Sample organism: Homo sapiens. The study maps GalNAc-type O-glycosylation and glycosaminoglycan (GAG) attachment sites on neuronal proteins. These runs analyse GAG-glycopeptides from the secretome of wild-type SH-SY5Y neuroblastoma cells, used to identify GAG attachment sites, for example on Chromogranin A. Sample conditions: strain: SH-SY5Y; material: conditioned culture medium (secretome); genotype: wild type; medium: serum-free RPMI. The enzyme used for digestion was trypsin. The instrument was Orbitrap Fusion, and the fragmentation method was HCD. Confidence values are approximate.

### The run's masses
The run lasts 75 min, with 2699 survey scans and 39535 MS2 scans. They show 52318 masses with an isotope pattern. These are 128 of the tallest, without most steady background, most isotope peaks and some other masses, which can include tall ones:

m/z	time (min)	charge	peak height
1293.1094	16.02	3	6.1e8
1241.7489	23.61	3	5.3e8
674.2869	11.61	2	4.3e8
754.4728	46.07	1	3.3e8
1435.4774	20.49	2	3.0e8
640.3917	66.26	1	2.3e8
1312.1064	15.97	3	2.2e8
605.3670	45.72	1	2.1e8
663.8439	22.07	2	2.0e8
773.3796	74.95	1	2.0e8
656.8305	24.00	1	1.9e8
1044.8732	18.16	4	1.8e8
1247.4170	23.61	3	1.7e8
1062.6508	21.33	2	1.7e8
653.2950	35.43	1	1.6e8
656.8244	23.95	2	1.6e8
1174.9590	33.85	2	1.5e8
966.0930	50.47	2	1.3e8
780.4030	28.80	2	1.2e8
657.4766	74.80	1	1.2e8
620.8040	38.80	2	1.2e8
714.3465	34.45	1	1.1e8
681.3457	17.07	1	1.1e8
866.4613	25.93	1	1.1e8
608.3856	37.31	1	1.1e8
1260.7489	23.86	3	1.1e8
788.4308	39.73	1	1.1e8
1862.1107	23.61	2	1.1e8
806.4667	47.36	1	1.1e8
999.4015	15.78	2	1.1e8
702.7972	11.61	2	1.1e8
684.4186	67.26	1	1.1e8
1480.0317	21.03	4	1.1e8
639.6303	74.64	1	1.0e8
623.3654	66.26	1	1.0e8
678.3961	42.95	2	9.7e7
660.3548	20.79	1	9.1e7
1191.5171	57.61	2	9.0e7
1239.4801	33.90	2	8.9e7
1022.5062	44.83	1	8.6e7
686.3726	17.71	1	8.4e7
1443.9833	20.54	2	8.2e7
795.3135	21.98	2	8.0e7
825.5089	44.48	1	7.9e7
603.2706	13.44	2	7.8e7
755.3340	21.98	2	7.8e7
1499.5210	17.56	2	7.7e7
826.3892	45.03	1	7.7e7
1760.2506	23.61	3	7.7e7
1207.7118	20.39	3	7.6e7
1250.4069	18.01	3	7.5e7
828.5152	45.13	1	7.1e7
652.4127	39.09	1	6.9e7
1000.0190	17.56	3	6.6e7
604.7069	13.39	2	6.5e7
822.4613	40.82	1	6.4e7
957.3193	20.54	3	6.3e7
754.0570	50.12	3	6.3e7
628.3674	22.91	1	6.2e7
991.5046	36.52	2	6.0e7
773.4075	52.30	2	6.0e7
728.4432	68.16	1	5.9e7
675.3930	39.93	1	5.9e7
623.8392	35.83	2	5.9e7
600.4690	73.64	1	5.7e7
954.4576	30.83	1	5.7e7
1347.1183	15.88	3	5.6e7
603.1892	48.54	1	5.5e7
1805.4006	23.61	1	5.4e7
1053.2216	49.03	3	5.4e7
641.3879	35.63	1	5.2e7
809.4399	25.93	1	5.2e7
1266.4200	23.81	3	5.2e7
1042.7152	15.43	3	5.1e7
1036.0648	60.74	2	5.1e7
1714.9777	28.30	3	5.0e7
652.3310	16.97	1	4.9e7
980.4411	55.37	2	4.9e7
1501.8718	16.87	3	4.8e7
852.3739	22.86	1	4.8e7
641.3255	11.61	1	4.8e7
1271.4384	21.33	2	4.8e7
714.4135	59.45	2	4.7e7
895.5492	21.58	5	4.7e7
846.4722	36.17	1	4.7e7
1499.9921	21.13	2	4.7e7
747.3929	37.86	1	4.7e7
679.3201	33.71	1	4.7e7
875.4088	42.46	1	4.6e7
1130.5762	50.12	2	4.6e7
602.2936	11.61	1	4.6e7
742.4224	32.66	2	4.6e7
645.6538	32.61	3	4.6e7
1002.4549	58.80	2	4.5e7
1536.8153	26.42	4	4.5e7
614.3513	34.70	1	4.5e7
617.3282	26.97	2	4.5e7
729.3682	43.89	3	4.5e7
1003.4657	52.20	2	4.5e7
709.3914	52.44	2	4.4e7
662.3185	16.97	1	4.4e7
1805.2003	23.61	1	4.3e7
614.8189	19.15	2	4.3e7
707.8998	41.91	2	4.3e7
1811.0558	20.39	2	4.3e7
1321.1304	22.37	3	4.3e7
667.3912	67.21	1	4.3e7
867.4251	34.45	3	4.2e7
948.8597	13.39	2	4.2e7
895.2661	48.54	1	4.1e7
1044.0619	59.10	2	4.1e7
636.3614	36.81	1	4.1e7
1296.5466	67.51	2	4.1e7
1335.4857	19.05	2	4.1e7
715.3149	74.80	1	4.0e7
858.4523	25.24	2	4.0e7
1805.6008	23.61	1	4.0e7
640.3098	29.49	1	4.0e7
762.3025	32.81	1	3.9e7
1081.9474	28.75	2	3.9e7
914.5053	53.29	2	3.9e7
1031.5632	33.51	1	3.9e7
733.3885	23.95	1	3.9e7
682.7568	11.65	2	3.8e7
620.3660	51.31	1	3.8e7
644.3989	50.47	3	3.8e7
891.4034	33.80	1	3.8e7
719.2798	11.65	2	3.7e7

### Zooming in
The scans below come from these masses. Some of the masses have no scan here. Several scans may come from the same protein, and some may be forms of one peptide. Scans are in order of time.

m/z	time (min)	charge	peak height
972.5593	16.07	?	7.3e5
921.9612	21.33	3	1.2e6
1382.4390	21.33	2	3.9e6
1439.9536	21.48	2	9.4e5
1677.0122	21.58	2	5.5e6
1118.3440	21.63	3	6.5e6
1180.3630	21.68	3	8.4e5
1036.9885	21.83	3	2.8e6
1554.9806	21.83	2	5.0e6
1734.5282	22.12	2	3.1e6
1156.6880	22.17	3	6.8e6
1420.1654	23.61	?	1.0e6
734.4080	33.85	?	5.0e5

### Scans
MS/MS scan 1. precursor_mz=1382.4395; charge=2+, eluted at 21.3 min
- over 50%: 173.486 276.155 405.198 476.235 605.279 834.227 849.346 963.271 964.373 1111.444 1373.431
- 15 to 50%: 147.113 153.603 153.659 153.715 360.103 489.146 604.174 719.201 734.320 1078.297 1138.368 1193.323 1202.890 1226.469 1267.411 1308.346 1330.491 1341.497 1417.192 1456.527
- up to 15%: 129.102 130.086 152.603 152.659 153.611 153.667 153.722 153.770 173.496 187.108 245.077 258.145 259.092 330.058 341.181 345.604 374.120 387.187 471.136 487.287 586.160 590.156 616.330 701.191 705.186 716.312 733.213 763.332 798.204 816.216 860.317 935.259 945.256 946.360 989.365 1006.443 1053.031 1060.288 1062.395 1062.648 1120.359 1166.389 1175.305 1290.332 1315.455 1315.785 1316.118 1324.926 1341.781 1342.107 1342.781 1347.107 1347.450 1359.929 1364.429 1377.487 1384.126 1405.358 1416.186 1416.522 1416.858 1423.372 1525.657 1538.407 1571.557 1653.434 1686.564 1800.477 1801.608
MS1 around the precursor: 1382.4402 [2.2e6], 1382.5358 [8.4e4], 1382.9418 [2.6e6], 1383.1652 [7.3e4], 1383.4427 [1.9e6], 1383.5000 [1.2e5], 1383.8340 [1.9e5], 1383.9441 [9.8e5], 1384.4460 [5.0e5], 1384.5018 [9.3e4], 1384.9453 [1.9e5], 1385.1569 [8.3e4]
Ion assignments: 147.113 y1, 276.155 y2, 405.198 y3, 476.235 y4, 605.279 y5, 734.320 y6, 849.346 y7, 964.373 y8, 1111.444 y9, 1226.469 y10, 1341.497 y11, 1456.527 y12, 1571.557 y13, 1686.564 y14, 1801.608 y15, 1138.368 y19++, 1202.890 y20++, 1267.411 y21++, 1324.926 y22++, 360.103 b3, 489.146 b4, 604.174 b5, 719.201 b6, 834.227 b7, 963.271 b8, 1078.297 b9, 1193.323 b10, 1308.346 b11, 1423.372 b12, 1538.407 b13, 1653.434 b14, 129.102 y1-H2O, 130.086 y1-NH3, 258.145 y2-H2O, 387.187 y3-H2O, 716.312 y6-H2O, 946.360 y8-H2O, 471.136 b4-H2O, 586.160 b5-H2O, 701.191 b6-H2O, 816.216 b7-H2O, 945.256 b8-H2O, 1060.288 b9-H2O, 1175.305 b10-H2O, 1290.332 b11-H2O, 1405.358 b12-H2O, 1373.431 p-H2O++, 245.077 DE internal, 259.092 EE internal, 374.120 DEE internal
Call: DDEEDDDEDDDDDDFDDEEAEEK
How sure: high, 99%
From: Nucleophosmin (NPM1, P06748)

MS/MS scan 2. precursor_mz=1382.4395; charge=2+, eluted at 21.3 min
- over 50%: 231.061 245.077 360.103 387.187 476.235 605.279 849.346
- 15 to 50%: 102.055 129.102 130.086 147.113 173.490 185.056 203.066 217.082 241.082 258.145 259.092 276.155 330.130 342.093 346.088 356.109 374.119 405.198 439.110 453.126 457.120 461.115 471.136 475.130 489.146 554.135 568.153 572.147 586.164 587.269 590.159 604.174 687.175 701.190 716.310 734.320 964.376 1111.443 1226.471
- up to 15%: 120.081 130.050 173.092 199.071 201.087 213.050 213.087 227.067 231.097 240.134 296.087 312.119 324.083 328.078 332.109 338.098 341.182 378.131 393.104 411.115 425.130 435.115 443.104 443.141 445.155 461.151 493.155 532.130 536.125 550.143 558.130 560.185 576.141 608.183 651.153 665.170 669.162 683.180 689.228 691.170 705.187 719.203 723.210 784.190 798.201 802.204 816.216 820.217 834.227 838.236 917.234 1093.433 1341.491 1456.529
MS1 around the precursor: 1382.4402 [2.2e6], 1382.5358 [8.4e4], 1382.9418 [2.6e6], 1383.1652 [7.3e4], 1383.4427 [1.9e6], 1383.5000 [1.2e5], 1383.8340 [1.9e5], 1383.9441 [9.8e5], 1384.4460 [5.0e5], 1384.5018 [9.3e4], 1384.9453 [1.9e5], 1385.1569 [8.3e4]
Same precursor as scan 1 and at about the same time. Shared peaks include that scan's y5, y6, y7, y8, y9, y10, y11 and y12.
Ion assignments: 147.113 y1, 276.155 y2, 405.198 y3, 476.235 y4, 605.279 y5, 734.320 y6, 849.346 y7, 964.376 y8, 1111.443 y9, 1226.471 y10, 1341.491 y11, 1456.529 y12, 231.061 b2, 360.103 b3, 489.146 b4, 604.174 b5, 719.203 b6, 834.227 b7, 129.102 y1-H2O, 130.086 y1-NH3, 258.145 y2-H2O, 387.187 y3-H2O, 587.269 y5-H2O, 716.310 y6-H2O, 1093.433 y9-H2O, 213.050 b2-H2O, 342.093 b3-H2O, 471.136 b4-H2O, 586.164 b5-H2O, 701.190 b6-H2O, 816.216 b7-H2O, 203.066 a2, 332.109 a3, 461.151 a4, 173.092 EA-CO internal, 201.087 EA internal, 217.082 DE-CO internal, 227.067 DE-H2O internal, 231.097 EE-CO internal, 241.082 EE-H2O internal, 245.077 DE internal, 259.092 EE internal, 312.119 EEA-H2O internal, 330.130 EEA internal, 346.088 DDD internal, 356.109 DEE-H2O internal, 374.119 DEE internal, 378.131 DDF internal, 445.155 DEEA internal, 461.115 DDDD internal, 475.130 EDDD internal, 493.155 DDDF internal, 102.055 imm. E, 120.081 imm. F
Call: DDEEDDDEDDDDDDFDDEEAEEK
How sure: high, 99%
From: Nucleophosmin (NPM1, P06748)

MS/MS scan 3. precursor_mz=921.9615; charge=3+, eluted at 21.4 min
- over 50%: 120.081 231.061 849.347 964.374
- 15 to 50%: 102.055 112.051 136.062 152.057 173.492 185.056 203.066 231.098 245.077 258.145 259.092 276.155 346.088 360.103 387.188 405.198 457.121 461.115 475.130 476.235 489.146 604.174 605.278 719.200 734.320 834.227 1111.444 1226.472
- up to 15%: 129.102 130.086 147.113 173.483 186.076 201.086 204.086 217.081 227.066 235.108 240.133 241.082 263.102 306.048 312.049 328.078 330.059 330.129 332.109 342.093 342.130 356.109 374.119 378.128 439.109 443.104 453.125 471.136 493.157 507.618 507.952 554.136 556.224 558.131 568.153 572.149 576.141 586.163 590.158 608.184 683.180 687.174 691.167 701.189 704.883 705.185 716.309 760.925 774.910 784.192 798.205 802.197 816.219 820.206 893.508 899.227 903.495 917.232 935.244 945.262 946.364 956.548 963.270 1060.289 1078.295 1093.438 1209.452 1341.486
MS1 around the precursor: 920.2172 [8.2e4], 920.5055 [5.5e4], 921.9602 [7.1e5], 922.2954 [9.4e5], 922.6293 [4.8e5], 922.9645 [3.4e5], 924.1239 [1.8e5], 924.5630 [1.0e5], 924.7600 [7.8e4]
The same neutral mass as scan 1, in a different charge state and at about the same time. Shared peaks include scan 1's y4, y5, y6, y7, y8, y9, y10 and y11.
Ion assignments: 147.113 y1, 276.155 y2, 405.198 y3, 476.235 y4, 605.278 y5, 734.320 y6, 849.347 y7, 964.374 y8, 1111.444 y9, 556.224 y9++, 1226.472 y10, 1341.486 y11, 231.061 b2, 360.103 b3, 489.146 b4, 604.174 b5, 719.200 b6, 834.227 b7, 963.270 b8, 1078.295 b9, 129.102 y1-H2O, 130.086 y1-NH3, 258.145 y2-H2O, 387.188 y3-H2O, 716.309 y6-H2O, 946.364 y8-H2O, 1093.438 y9-H2O, 1209.452 y10-NH3, 342.093 b3-H2O, 471.136 b4-H2O, 586.163 b5-H2O, 701.189 b6-H2O, 816.219 b7-H2O, 945.262 b8-H2O, 1060.289 b9-H2O, 203.066 a2, 332.109 a3, 201.086 EA internal, 217.081 DE-CO internal, 227.066 DE-H2O internal, 231.098 EE-CO internal, 235.108 DF-CO internal, 241.082 EE-H2O internal, 245.077 DE internal, 259.092 EE internal, 263.102 DF internal, 330.129 EEA internal, 346.088 DDD internal, 356.109 DEE-H2O internal, 374.119 DEE internal, 378.128 DDF internal, 461.115 DDDD internal, 475.130 EDDD internal, 493.157 DDDF internal, 102.055 imm. E, 120.081 imm. F
Call: DDEEDDDEDDDDDDFDDEEAEEK
How sure: high, 99%
From: Nucleophosmin (NPM1, P06748)

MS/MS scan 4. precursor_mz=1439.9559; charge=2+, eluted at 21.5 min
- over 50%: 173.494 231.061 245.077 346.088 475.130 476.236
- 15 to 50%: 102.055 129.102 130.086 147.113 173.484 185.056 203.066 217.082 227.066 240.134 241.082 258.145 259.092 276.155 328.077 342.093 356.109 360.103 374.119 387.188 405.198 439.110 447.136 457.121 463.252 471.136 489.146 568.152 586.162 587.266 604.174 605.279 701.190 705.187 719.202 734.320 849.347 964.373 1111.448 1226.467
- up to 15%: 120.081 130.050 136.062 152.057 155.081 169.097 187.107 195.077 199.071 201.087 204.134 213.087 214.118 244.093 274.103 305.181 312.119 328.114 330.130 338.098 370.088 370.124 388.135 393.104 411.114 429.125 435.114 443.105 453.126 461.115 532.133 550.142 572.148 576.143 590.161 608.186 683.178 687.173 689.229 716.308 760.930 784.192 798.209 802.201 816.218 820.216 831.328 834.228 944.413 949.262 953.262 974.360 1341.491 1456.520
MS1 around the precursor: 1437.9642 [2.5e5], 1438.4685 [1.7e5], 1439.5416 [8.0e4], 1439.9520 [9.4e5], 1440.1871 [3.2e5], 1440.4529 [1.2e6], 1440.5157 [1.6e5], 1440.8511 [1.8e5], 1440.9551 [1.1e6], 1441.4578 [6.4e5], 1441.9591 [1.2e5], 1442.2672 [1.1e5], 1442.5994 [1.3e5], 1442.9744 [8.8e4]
Compared with scan 1, the neutral mass is about 115.03 Da heavier. Recurring here: that scan's y5, y6, y7, y8, y9, y10, y11 and y12. Shifted by that mass: that scan's b3 to 475.130 (b4 here), b4 to 604.174 (b5 here), b5 to 719.202 (b6 here), b6 to 834.228 (b7 here), b7 to 949.262 (b8 here).
Ion assignments: 147.113 y1, 276.155 y2, 405.198 y3, 476.236 y4, 605.279 y5, 734.320 y6, 849.347 y7, 964.373 y8, 1111.448 y9, 1226.467 y10, 1341.491 y11, 1456.520 y12, 231.061 b2, 346.088 b3, 475.130 b4, 604.174 b5, 719.202 b6, 834.228 b7, 949.262 b8, 129.102 y1-H2O, 130.086 y1-NH3, 258.145 y2-H2O, 387.188 y3-H2O, 587.266 y5-H2O, 716.308 y6-H2O, 831.328 y7-H2O, 328.077 b3-H2O, 457.121 b4-H2O, 586.162 b5-H2O, 701.190 b6-H2O, 816.218 b7-H2O, 203.066 a2, 447.136 a4, 201.087 EA internal, 217.082 DE-CO internal, 227.066 DE-H2O internal, 241.082 EE-H2O internal, 245.077 DE internal, 259.092 EE internal, 312.119 EEA-H2O internal, 330.130 EEA internal, 342.093 DDE-H2O internal, 356.109 DEE-H2O internal, 360.103 DDE internal, 374.119 DEE internal, 461.115 DDDD internal, 489.146 DDEE internal, 102.055 imm. E, 120.081 imm. F
Call: DDDEEDDDEDDDDDDFDDEEAEEK
How sure: high, 99%
From: Nucleophosmin (NPM1, P06748)

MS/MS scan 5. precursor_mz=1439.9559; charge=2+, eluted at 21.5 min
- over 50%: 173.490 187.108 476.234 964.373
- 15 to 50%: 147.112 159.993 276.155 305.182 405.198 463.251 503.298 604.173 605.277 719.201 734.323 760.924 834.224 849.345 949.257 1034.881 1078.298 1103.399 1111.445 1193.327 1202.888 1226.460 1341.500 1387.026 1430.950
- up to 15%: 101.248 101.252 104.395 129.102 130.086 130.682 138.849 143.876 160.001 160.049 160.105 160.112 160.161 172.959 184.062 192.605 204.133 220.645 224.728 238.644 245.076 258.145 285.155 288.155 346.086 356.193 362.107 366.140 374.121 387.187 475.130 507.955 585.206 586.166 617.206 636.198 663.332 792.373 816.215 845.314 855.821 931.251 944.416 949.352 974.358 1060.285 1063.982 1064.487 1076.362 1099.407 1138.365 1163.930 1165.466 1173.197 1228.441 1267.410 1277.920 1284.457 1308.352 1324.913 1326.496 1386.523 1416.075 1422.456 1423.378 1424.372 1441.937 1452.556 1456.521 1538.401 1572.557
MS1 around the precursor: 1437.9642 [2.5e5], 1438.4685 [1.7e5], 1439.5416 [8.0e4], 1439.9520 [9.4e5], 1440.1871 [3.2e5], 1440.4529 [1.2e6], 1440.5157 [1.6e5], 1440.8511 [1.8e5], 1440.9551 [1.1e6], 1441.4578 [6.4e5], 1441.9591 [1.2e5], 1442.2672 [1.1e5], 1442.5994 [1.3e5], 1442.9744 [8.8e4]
The same precursor as scan 4 and at about the same time. Shared peaks include that scan's y5, y6, y7, y8, y9, y10, y11 and y12.
Ion assignments: 147.112 y1, 276.155 y2, 405.198 y3, 476.234 y4, 605.277 y5, 734.323 y6, 849.345 y7, 964.373 y8, 1111.445 y9, 1226.460 y10, 1341.500 y11, 1456.521 y12, 1138.365 y19++, 1202.888 y20++, 1267.410 y21++, 1324.913 y22++, 346.086 b3, 475.130 b4, 604.173 b5, 719.201 b6, 834.224 b7, 949.257 b8, 1078.298 b9, 1193.327 b10, 1308.352 b11, 1423.378 b12, 1538.401 b13, 129.102 y1-H2O, 130.086 y1-NH3, 258.145 y2-H2O, 387.187 y3-H2O, 586.166 b5-H2O, 816.215 b7-H2O, 931.251 b8-H2O, 1060.285 b9-H2O, 1430.950 p-H2O++, 245.076 DE internal, 374.121 DEE internal, 1424.372 b12 13C
Call: DDDEEDDDEDDDDDDFDDEEAEEK
How sure: high, 99%
From: Nucleophosmin (NPM1, P06748)

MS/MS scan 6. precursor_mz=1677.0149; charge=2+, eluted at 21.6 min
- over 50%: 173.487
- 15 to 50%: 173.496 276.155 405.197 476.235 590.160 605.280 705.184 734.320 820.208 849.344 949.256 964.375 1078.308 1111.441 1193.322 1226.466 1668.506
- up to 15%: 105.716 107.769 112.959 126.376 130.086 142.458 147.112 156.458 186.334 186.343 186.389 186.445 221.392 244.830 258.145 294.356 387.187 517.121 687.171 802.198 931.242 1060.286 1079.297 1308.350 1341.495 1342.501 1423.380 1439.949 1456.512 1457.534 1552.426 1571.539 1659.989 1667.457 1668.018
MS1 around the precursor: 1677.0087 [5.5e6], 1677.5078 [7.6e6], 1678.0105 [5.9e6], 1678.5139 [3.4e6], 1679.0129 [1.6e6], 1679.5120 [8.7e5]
Against scan 4, the neutral mass is about 474.12 Da heavier. Recurring here: that scan's y5, y6, y7, y8, y9, y10, y11 and y12. Shifted by that mass: scan 4's b2 to 705.184 (b6 here), b3 to 820.208 (b7 here), b4 to 949.256 (b8 here), b5 to 1078.308 (b9 here), b6 to 1193.322 (b10 here).
Ion assignments: 147.112 y1, 276.155 y2, 405.197 y3, 476.235 y4, 605.280 y5, 734.320 y6, 849.344 y7, 964.375 y8, 1111.441 y9, 1226.466 y10, 1341.495 y11, 1456.512 y12, 1571.539 y13, 1439.949 y24++, 590.160 b5, 705.184 b6, 820.208 b7, 949.256 b8, 1078.308 b9, 1193.322 b10, 1308.350 b11, 1423.380 b12, 1552.426 b13, 1667.457 b14, 130.086 y1-NH3, 258.145 y2-H2O, 387.187 y3-H2O, 687.171 b6-H2O, 802.198 b7-H2O, 931.242 b8-H2O, 1060.286 b9-H2O, 1668.018 p-H2O++, 1668.506 p-NH3++, 1342.501 y11 13C
Call: EDDDDDDEEDDDEDDDDDDFDDEEAEEK
How sure: high, 99%
From: Nucleophosmin (NPM1, P06748)

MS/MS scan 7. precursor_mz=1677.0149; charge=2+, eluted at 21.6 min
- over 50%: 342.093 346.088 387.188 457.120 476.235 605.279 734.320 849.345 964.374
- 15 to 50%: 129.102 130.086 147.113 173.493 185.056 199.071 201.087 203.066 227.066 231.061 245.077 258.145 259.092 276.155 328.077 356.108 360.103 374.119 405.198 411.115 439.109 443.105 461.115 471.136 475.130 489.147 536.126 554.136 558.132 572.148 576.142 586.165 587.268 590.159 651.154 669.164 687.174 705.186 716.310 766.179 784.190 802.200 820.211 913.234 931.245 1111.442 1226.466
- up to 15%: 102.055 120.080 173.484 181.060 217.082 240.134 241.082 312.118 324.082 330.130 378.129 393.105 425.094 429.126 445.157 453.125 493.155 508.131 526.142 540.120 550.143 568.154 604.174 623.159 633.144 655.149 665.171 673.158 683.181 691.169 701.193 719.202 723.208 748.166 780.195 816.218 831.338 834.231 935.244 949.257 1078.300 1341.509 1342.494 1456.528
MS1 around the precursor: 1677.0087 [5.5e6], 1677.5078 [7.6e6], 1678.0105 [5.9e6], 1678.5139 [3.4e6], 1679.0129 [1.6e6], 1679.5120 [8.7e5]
Same precursor as scan 6 and at about the same time. Shared peaks include that scan's y4, y5, y6, y7, y8, y9, y10 and y12.
Ion assignments: 147.113 y1, 276.155 y2, 405.198 y3, 476.235 y4, 605.279 y5, 734.320 y6, 849.345 y7, 964.374 y8, 1111.442 y9, 1226.466 y10, 1456.528 y12, 245.077 b2, 360.103 b3, 475.130 b4, 590.159 b5, 705.186 b6, 820.211 b7, 949.257 b8, 1078.300 b9, 129.102 y1-H2O, 130.086 y1-NH3, 258.145 y2-H2O, 387.188 y3-H2O, 587.268 y5-H2O, 716.310 y6-H2O, 831.338 y7-H2O, 227.066 b2-H2O, 342.093 b3-H2O, 457.120 b4-H2O, 572.148 b5-H2O, 687.174 b6-H2O, 802.200 b7-H2O, 931.245 b8-H2O, 102.055 a1, 217.082 a2, 201.087 EA internal, 203.066 DD-CO internal, 231.061 DD internal, 241.082 EE-H2O internal, 259.092 EE internal, 312.118 EEA-H2O internal, 330.130 EEA internal, 346.088 DDD internal, 356.108 DEE-H2O internal, 374.119 DEE internal, 378.129 DDF internal, 445.157 DEEA internal, 461.115 DDDD internal, 489.147 DDEE internal, 493.155 DDDF internal, 120.080 imm. F
Call: EDDDDDDEEDDDEDDDDDDFDDEEAEEK
How sure: high, 99%
From: Nucleophosmin (NPM1, P06748)

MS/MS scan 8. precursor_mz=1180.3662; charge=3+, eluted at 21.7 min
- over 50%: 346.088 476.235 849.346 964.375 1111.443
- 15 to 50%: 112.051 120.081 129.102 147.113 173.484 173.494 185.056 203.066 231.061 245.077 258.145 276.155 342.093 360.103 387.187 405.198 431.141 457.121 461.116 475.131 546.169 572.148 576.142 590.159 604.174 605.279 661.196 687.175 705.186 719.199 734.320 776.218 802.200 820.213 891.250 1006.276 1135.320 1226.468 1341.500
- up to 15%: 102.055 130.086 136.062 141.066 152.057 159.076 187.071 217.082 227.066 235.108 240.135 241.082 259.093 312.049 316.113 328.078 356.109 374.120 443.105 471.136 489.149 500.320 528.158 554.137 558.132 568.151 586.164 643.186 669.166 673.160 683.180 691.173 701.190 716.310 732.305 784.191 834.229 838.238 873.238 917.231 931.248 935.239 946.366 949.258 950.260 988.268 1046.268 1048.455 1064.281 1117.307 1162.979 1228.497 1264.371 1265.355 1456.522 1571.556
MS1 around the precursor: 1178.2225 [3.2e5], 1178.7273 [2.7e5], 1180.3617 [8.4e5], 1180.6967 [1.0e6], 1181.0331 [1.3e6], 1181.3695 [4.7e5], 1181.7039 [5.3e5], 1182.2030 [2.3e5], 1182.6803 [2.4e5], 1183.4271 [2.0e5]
Relative to scan 6, this peptide measures about 186.06 Da heavier. Recurring here: scan 6's y6, y7, y8, y9, y10, y11, y12 and y13. Shifted by that mass: that scan's b5 to 776.218 (b7 here), b6 to 891.250 (b8 here), b7 to 1006.276 (b9 here), b8 to 1135.320 (b10 here), b9 to 1264.371 (b11 here).
Ion assignments: 147.113 y1, 276.155 y2, 405.198 y3, 476.235 y4, 605.279 y5, 734.320 y6, 849.346 y7, 964.375 y8, 1111.443 y9, 1226.468 y10, 1341.500 y11, 1456.522 y12, 1571.556 y13, 187.071 b2, 316.113 b3, 431.141 b4, 546.169 b5, 661.196 b6, 776.218 b7, 891.250 b8, 1006.276 b9, 1135.320 b10, 1264.371 b11, 129.102 y1-H2O, 130.086 y1-NH3, 258.145 y2-H2O, 387.187 y3-H2O, 716.310 y6-H2O, 946.366 y8-H2O, 528.158 b5-H2O, 643.186 b6-H2O, 873.238 b8-H2O, 988.268 b9-H2O, 1117.307 b10-H2O, 159.076 a2, 203.066 DD-CO internal, 217.082 DE-CO internal, 227.066 DE-H2O internal, 231.061 DD internal, 241.082 EE-H2O internal, 245.077 DE internal, 259.093 EE internal, 342.093 DED-H2O internal, 346.088 DDD internal, 356.109 DEE-H2O internal, 360.103 DED internal, 374.120 DEE internal, 461.116 DDDD internal, 475.131 DEDD internal, 489.149 DDEE internal, 102.055 imm. E, 120.081 imm. F
Call: ADEDDDDDDEEDDDEDDDDDDFDDEEAEEK
How sure: high, 99%
From: Nucleophosmin (NPM1, P06748)

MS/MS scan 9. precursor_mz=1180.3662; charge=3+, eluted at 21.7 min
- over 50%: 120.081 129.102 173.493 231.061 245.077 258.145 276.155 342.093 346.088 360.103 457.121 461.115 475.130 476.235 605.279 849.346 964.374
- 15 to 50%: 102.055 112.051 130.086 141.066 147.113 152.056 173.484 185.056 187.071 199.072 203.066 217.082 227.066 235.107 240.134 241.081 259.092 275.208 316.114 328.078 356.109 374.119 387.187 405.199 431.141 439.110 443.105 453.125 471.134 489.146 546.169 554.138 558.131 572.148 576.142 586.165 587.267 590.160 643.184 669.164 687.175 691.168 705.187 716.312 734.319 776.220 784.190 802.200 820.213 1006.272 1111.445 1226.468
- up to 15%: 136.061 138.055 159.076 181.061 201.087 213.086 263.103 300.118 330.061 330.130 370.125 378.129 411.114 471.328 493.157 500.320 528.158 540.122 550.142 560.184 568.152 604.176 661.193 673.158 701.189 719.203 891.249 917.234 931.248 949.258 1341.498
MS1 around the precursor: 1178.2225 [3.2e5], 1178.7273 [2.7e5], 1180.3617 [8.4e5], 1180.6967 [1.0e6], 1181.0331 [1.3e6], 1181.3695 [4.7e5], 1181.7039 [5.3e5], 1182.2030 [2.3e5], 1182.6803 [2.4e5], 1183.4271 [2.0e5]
Same precursor as scan 8 and at about the same time. Shared peaks include that scan's y4, y5, y6, y7, y8, y9, y10 and y11.
Ion assignments: 147.113 y1, 276.155 y2, 405.199 y3, 476.235 y4, 605.279 y5, 734.319 y6, 849.346 y7, 964.374 y8, 1111.445 y9, 1226.468 y10, 1341.498 y11, 187.071 b2, 316.114 b3, 431.141 b4, 546.169 b5, 661.193 b6, 776.220 b7, 891.249 b8, 1006.272 b9, 129.102 y1-H2O, 130.086 y1-NH3, 258.145 y2-H2O, 387.187 y3-H2O, 587.267 y5-H2O, 716.312 y6-H2O, 528.158 b5-H2O, 643.184 b6-H2O, 159.076 a2, 330.130 EEA internal, 342.093 DED-H2O internal, 346.088 DDD internal, 356.109 DEE-H2O internal, 360.103 DED internal, 374.119 DEE internal, 378.129 DDF internal, 461.115 DDDD internal, 475.130 DEDD internal, 489.146 DDEE internal, 493.157 DDDF internal, 102.055 imm. E, 120.081 imm. F
Call: ADEDDDDDDEEDDDEDDDDDDFDDEEAEEK
How sure: high, 99%
From: Nucleophosmin (NPM1, P06748)

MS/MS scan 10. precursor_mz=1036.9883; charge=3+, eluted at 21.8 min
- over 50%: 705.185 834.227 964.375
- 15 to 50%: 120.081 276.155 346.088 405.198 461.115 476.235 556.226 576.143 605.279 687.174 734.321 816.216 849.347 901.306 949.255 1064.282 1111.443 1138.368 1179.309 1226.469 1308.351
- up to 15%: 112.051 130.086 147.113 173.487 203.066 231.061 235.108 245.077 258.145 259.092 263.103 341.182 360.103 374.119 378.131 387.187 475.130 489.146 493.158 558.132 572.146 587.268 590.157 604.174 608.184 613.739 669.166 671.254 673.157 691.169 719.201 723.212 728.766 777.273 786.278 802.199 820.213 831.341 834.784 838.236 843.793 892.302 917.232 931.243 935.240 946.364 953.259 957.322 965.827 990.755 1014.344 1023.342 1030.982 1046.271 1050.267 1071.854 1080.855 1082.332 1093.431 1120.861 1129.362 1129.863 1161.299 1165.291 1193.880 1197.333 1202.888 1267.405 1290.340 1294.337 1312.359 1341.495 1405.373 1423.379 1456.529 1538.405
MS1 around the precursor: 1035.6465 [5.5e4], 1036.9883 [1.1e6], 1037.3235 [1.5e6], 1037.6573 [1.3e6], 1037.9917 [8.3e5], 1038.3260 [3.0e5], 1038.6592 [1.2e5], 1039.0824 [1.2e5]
Against scan 4, this peptide measures about 230.05 Da heavier. Shared peaks include that scan's y5, y6, y7, y8, y9, y10, y11 and y12. Shifted by that mass: that scan's b4 to 705.185 (b6 here), b5 to 834.227 (b7 here), b6 to 949.255 (b8 here), b7 to 1064.282 (b9 here), b8 to 1179.309 (b10 here).
Ion assignments: 147.113 y1, 276.155 y2, 405.198 y3, 476.235 y4, 605.279 y5, 734.321 y6, 849.347 y7, 964.375 y8, 1111.443 y9, 556.226 y9++, 1226.469 y10, 613.739 y10++, 1341.495 y11, 671.254 y11++, 1456.529 y12, 728.766 y12++, 786.278 y13++, 843.793 y14++, 901.306 y15++, 965.827 y16++, 1023.342 y17++, 1080.855 y18++, 1138.368 y19++, 1202.888 y20++, 1267.405 y21++, 231.061 b2, 346.088 b3, 461.115 b4, 576.143 b5, 705.185 b6, 834.227 b7, 949.255 b8, 1064.282 b9, 1179.309 b10, 1308.351 b11, 1423.379 b12, 1538.405 b13, 130.086 y1-NH3, 258.145 y2-H2O, 387.187 y3-H2O, 587.268 y5-H2O, 831.341 y7-H2O, 946.364 y8-H2O, 1093.431 y9-H2O, 777.273 y13-H2O++, 834.784 y14-H2O++, 892.302 y15-H2O++, 957.322 y16-NH3++, 1014.344 y17-H2O++, 1071.854 y18-H2O++, 1129.362 y19-H2O++, 1129.863 y19-NH3++, 1193.880 y20-H2O++, 558.132 b5-H2O, 687.174 b6-H2O, 816.216 b7-H2O, 931.243 b8-H2O, 1046.271 b9-H2O, 1161.299 b10-H2O, 1290.340 b11-H2O, 1405.373 b12-H2O, 203.066 a2, 1030.982 p-H2O+++, 235.108 DF-CO internal, 245.077 DE internal, 259.092 EE internal, 263.103 DF internal, 360.103 DDE internal, 374.119 DEE internal, 378.131 DDF internal, 475.130 DDDE internal, 489.146 DDEE internal, 493.158 DDDF internal, 120.081 imm. F
Call: DDDDDEEDDDEDDDDDDFDDEEAEEK
How sure: high, 99%
From: Nucleophosmin (NPM1, P06748)

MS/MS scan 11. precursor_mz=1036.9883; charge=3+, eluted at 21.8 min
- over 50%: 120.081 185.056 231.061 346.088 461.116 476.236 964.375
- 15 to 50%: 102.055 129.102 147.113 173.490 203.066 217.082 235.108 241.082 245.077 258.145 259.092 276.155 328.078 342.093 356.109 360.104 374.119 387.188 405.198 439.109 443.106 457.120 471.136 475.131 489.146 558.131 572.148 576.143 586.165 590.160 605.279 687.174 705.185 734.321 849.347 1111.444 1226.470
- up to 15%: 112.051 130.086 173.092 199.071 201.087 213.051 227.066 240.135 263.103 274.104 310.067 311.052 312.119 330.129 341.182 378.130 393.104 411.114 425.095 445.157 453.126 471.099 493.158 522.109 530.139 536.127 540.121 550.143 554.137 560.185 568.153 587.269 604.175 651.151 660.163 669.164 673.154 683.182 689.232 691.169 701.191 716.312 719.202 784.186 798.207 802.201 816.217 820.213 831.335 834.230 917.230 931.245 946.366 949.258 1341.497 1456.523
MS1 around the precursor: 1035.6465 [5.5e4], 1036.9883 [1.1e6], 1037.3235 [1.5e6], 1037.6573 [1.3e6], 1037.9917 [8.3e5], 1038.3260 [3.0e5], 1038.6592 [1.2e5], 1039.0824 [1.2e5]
Same precursor as scan 10 and at about the same time. The peaks in common include that scan's y5, y6, y7, y8, y9, y10, y11 and y12.
Ion assignments: 147.113 y1, 276.155 y2, 405.198 y3, 476.236 y4, 605.279 y5, 734.321 y6, 849.347 y7, 964.375 y8, 1111.444 y9, 1226.470 y10, 1341.497 y11, 1456.523 y12, 231.061 b2, 346.088 b3, 461.116 b4, 576.143 b5, 705.185 b6, 834.230 b7, 949.258 b8, 129.102 y1-H2O, 130.086 y1-NH3, 258.145 y2-H2O, 387.188 y3-H2O, 587.269 y5-H2O, 716.312 y6-H2O, 831.335 y7-H2O, 946.366 y8-H2O, 213.051 b2-H2O, 328.078 b3-H2O, 443.106 b4-H2O, 558.131 b5-H2O, 687.174 b6-H2O, 816.217 b7-H2O, 931.245 b8-H2O, 203.066 a2, 173.092 EA-CO internal, 201.087 EA internal, 217.082 DE-CO internal, 227.066 DE-H2O internal, 235.108 DF-CO internal, 241.082 EE-H2O internal, 245.077 DE internal, 259.092 EE internal, 263.103 DF internal, 312.119 EEA-H2O internal, 330.129 EEA internal, 342.093 DDE-H2O internal, 356.109 DEE-H2O internal, 360.104 DDE internal, 374.119 DEE internal, 378.130 DDF internal, 445.157 DEEA internal, 475.131 DDDE internal, 489.146 DDEE internal, 493.158 DDDF internal, 102.055 imm. E, 120.081 imm. F
Call: DDDDDEEDDDEDDDDDDFDDEEAEEK
How sure: high, 99%
From: Nucleophosmin (NPM1, P06748)

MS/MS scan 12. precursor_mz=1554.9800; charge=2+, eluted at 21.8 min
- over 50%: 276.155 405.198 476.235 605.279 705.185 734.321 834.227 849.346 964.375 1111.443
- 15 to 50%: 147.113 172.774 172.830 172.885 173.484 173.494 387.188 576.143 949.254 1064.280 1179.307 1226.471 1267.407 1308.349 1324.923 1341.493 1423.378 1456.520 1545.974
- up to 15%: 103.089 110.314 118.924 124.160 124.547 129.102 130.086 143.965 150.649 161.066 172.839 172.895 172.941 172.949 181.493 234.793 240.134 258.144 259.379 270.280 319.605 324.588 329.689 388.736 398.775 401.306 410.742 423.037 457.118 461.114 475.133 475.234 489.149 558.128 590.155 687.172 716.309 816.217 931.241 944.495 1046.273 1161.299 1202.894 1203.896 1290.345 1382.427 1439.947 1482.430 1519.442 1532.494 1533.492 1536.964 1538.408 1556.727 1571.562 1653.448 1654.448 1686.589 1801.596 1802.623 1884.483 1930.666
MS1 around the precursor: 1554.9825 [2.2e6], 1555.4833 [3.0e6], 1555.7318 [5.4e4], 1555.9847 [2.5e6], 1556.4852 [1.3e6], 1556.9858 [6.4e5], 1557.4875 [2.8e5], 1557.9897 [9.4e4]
The same neutral mass as scan 10, in a different charge state and at about the same time. The peaks in common include scan 10's y7, y8, y9, y10, y11, y12, y20++ and y21++.
Ion assignments: 147.113 y1, 276.155 y2, 405.198 y3, 476.235 y4, 605.279 y5, 734.321 y6, 849.346 y7, 964.375 y8, 1111.443 y9, 1226.471 y10, 1341.493 y11, 1456.520 y12, 1571.562 y13, 1686.589 y14, 1801.596 y15, 1202.894 y20++, 1267.407 y21++, 1324.923 y22++, 1382.427 y23++, 1439.947 y24++, 461.114 b4, 576.143 b5, 705.185 b6, 834.227 b7, 949.254 b8, 1064.280 b9, 1179.307 b10, 1308.349 b11, 1423.378 b12, 1538.408 b13, 129.102 y1-H2O, 130.086 y1-NH3, 258.144 y2-H2O, 387.188 y3-H2O, 716.309 y6-H2O, 558.128 b5-H2O, 687.172 b6-H2O, 816.217 b7-H2O, 931.241 b8-H2O, 1046.273 b9-H2O, 1161.299 b10-H2O, 1290.345 b11-H2O, 1545.974 p-H2O++, 475.133 DDDE internal, 489.149 DDEE internal
Call: DDDDDEEDDDEDDDDDDFDDEEAEEK
How sure: high, 99%
From: Nucleophosmin (NPM1, P06748)

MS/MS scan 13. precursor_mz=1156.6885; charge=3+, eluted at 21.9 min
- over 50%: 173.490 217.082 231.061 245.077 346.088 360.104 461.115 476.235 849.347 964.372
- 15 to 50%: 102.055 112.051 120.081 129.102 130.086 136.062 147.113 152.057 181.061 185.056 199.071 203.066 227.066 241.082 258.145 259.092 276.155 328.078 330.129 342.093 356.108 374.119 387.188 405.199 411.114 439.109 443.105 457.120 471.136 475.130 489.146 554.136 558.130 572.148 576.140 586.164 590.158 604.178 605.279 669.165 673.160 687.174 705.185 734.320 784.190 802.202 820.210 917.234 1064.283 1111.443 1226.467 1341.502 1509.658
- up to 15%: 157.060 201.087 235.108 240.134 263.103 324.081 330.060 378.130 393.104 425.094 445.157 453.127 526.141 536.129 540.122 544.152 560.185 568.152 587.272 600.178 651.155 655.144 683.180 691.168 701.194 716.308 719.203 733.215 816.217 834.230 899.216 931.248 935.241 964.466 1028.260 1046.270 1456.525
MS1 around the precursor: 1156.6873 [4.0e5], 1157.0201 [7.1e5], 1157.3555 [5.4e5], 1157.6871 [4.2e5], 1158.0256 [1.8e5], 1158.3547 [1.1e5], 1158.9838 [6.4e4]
Compared with scan 8, this peptide measures about 71.03 Da lighter. Recurring here: that scan's y5, y6, y7, y8, y9, y10, y11 and y12. Shifted by that mass: that scan's b3 to 245.077 (b2 here), b4 to 360.104 (b3 here), b5 to 475.130 (b4 here), b6 to 590.158 (b5 here), b7 to 705.185 (b6 here).
Ion assignments: 147.113 y1, 276.155 y2, 405.199 y3, 476.235 y4, 605.279 y5, 734.320 y6, 849.347 y7, 964.372 y8, 1111.443 y9, 1226.467 y10, 1341.502 y11, 1456.525 y12, 245.077 b2, 360.104 b3, 475.130 b4, 590.158 b5, 705.185 b6, 820.210 b7, 935.241 b8, 1064.283 b9, 129.102 y1-H2O, 130.086 y1-NH3, 258.145 y2-H2O, 387.188 y3-H2O, 587.272 y5-H2O, 716.308 y6-H2O, 227.066 b2-H2O, 342.093 b3-H2O, 457.120 b4-H2O, 572.148 b5-H2O, 687.174 b6-H2O, 802.202 b7-H2O, 917.234 b8-H2O, 1046.270 b9-H2O, 217.082 a2, 201.087 EA internal, 203.066 DD-CO internal, 231.061 DD internal, 235.108 DF-CO internal, 241.082 EE-H2O internal, 259.092 EE internal, 263.103 DF internal, 330.129 EEA internal, 346.088 DDD internal, 356.108 DEE-H2O internal, 374.119 DEE internal, 378.130 DDF internal, 445.157 DEEA internal, 461.115 DDDD internal, 489.146 DDEE internal, 102.055 imm. E, 120.081 imm. F
Call: DEDDDDDDEEDDDEDDDDDDFDDEEAEEK
How sure: high, 99%
From: Nucleophosmin (NPM1, P06748)

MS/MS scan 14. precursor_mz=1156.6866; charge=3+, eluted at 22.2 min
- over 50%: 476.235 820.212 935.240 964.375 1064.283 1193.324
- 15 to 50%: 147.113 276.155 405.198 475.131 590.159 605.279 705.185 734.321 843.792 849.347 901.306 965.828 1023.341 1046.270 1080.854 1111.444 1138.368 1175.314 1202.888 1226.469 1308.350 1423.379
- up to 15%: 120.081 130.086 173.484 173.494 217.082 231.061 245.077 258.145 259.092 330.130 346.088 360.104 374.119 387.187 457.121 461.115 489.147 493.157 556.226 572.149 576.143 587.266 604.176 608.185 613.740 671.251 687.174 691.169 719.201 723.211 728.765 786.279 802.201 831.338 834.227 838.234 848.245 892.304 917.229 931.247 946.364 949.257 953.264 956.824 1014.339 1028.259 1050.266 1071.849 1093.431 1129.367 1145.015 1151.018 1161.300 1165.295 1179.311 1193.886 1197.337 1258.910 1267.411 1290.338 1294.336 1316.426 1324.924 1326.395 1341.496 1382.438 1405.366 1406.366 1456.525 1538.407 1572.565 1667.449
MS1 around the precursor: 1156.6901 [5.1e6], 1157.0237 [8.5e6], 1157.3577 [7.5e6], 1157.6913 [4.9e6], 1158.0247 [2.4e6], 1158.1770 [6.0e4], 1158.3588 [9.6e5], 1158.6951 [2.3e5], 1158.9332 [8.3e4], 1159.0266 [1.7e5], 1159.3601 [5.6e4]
Same precursor as scan 13 and at about the same time. Shared peaks include scan 13's y5, y6, y7, y8, y9, y10, y11 and y12.
Ion assignments: 147.113 y1, 276.155 y2, 405.198 y3, 476.235 y4, 605.279 y5, 734.321 y6, 849.347 y7, 964.375 y8, 1111.444 y9, 556.226 y9++, 1226.469 y10, 613.740 y10++, 1341.496 y11, 671.251 y11++, 1456.525 y12, 728.765 y12++, 786.279 y13++, 843.792 y14++, 901.306 y15++, 965.828 y16++, 1023.341 y17++, 1080.854 y18++, 1138.368 y19++, 1202.888 y20++, 1267.411 y21++, 1324.924 y22++, 1382.438 y23++, 245.077 b2, 360.104 b3, 475.131 b4, 590.159 b5, 705.185 b6, 820.212 b7, 935.240 b8, 1064.283 b9, 1193.324 b10, 1308.350 b11, 1423.379 b12, 1538.407 b13, 1667.449 b14, 130.086 y1-NH3, 258.145 y2-H2O, 387.187 y3-H2O, 587.266 y5-H2O, 831.338 y7-H2O, 946.364 y8-H2O, 1093.431 y9-H2O, 892.304 y15-H2O++, 956.824 y16-H2O++, 1014.339 y17-H2O++, 1071.849 y18-H2O++, 1129.367 y19-H2O++, 1193.886 y20-H2O++, 457.121 b4-H2O, 572.149 b5-H2O, 687.174 b6-H2O, 802.201 b7-H2O, 917.229 b8-H2O, 1046.270 b9-H2O, 1175.314 b10-H2O, 1290.338 b11-H2O, 1405.366 b12-H2O, 217.082 a2, 1151.018 p-NH3+++, 231.061 DD internal, 259.092 EE internal, 330.130 EEA internal, 346.088 DDD internal, 374.119 DEE internal, 461.115 DDDD internal, 489.147 DDEE internal, 493.157 DDDF internal, 120.081 imm. F, 1406.366 b12-H2O 13C
Call: DEDDDDDDEEDDDEDDDDDDFDDEEAEEK
How sure: high, 99%
From: Nucleophosmin (NPM1, P06748)

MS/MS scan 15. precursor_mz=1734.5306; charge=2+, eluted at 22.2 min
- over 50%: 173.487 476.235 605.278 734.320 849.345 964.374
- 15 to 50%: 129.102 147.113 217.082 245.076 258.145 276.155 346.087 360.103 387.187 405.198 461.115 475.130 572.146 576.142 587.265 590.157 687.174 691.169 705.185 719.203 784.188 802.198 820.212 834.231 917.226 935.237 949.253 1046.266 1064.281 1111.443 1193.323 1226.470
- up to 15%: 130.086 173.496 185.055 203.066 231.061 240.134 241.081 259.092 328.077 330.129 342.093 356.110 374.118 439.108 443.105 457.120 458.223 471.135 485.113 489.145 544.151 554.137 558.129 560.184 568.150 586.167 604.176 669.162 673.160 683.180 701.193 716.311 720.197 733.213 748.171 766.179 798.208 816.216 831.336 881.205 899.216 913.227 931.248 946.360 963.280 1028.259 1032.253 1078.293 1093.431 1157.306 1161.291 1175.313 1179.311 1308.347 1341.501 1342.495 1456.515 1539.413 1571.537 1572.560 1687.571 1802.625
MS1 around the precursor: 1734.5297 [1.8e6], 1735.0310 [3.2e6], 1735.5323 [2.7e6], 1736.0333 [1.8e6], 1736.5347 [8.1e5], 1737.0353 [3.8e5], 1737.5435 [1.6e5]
The same neutral mass as scan 13, in a different charge state and at about the same time. Recurring here: scan 13's y5, y6, y7, y8, y9, y10, y11 and y12.
Ion assignments: 147.113 y1, 276.155 y2, 405.198 y3, 476.235 y4, 605.278 y5, 734.320 y6, 849.345 y7, 964.374 y8, 1111.443 y9, 1226.470 y10, 1341.501 y11, 1456.515 y12, 1571.537 y13, 245.076 b2, 360.103 b3, 475.130 b4, 590.157 b5, 705.185 b6, 820.212 b7, 935.237 b8, 1064.281 b9, 1193.323 b10, 1308.347 b11, 129.102 y1-H2O, 130.086 y1-NH3, 258.145 y2-H2O, 387.187 y3-H2O, 458.223 y4-H2O, 587.265 y5-H2O, 716.311 y6-H2O, 831.336 y7-H2O, 946.360 y8-H2O, 1093.431 y9-H2O, 342.093 b3-H2O, 457.120 b4-H2O, 572.146 b5-H2O, 687.174 b6-H2O, 802.198 b7-H2O, 917.226 b8-H2O, 1046.266 b9-H2O, 1175.313 b10-H2O, 217.082 a2, 203.066 DD-CO internal, 231.061 DD internal, 241.081 EE-H2O internal, 259.092 EE internal, 330.129 EEA internal, 346.087 DDD internal, 356.110 DEE-H2O internal, 374.118 DEE internal, 461.115 DDDD internal, 489.145 DDEE internal, 1342.495 y11 13C
Call: DEDDDDDDEEDDDEDDDDDDFDDEEAEEK
How sure: high, 99%
From: Nucleophosmin (NPM1, P06748)

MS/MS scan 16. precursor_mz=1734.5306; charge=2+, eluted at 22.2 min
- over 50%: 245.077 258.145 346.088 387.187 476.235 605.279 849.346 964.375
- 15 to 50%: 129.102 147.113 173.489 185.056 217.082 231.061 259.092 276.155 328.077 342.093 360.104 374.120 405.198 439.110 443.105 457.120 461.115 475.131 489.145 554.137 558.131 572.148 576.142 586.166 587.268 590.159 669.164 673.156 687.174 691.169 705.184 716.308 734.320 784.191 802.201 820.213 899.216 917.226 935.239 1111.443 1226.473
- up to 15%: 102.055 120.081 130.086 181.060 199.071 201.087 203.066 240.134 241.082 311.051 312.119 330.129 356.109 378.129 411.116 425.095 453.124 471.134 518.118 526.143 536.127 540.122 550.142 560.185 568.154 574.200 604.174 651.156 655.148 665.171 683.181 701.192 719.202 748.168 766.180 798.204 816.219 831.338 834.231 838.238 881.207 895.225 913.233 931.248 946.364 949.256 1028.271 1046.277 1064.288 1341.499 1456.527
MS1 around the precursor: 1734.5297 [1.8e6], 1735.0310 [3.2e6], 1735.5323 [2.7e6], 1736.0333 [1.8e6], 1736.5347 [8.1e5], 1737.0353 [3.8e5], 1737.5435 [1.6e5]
Same precursor as scan 15 and at about the same time. The peaks in common include scan 15's y5, y6, y7, y8, y9, y10, y11 and y12.
Ion assignments: 147.113 y1, 276.155 y2, 405.198 y3, 476.235 y4, 605.279 y5, 734.320 y6, 849.346 y7, 964.375 y8, 1111.443 y9, 1226.473 y10, 1341.499 y11, 1456.527 y12, 245.077 b2, 360.104 b3, 475.131 b4, 590.159 b5, 705.184 b6, 820.213 b7, 935.239 b8, 1064.288 b9, 129.102 y1-H2O, 130.086 y1-NH3, 258.145 y2-H2O, 387.187 y3-H2O, 587.268 y5-H2O, 716.308 y6-H2O, 831.338 y7-H2O, 946.364 y8-H2O, 342.093 b3-H2O, 457.120 b4-H2O, 572.148 b5-H2O, 687.174 b6-H2O, 802.201 b7-H2O, 917.226 b8-H2O, 1046.277 b9-H2O, 217.082 a2, 201.087 EA internal, 203.066 DD-CO internal, 231.061 DD internal, 241.082 EE-H2O internal, 259.092 EE internal, 312.119 EEA-H2O internal, 330.129 EEA internal, 346.088 DDD internal, 356.109 DEE-H2O internal, 374.120 DEE internal, 378.129 DDF internal, 461.115 DDDD internal, 489.145 DDEE internal, 102.055 imm. E, 120.081 imm. F
Call: DEDDDDDDEEDDDEDDDDDDFDDEEAEEK
How sure: high, 99%
From: Nucleophosmin (NPM1, P06748)

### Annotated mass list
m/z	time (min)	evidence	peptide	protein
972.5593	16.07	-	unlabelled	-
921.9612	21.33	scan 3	DDEEDDDEDDDDDDFDDEEAEEK	NPM1
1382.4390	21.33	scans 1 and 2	DDEEDDDEDDDDDDFDDEEAEEK	NPM1
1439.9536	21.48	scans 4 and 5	DDDEEDDDEDDDDDDFDDEEAEEK	NPM1
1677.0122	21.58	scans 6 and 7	EDDDDDDEEDDDEDDDDDDFDDEEAEEK	NPM1
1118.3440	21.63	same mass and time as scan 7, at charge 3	EDDDDDDEEDDDEDDDDDDFDDEEAEEK	NPM1
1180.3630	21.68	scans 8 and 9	ADEDDDDDDEEDDDEDDDDDDFDDEEAEEK	NPM1
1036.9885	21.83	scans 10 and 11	DDDDDEEDDDEDDDDDDFDDEEAEEK	NPM1
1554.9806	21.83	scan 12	DDDDDEEDDDEDDDDDDFDDEEAEEK	NPM1
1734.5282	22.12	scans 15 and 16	DEDDDDDDEEDDDEDDDDDDFDDEEAEEK	NPM1
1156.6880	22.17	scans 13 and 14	DEDDDDDDEEDDDEDDDDDDFDDEEAEEK	NPM1
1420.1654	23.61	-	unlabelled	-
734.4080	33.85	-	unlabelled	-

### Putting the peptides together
- Scans 1, 2, 3, 4, 5, 6, 7, 8, 9, 10, 11, 12, 13, 14, 15 and 16: 6 peptides of Nucleophosmin (NPM1, P06748). These scans cover residues 160-189 of its 294 residues.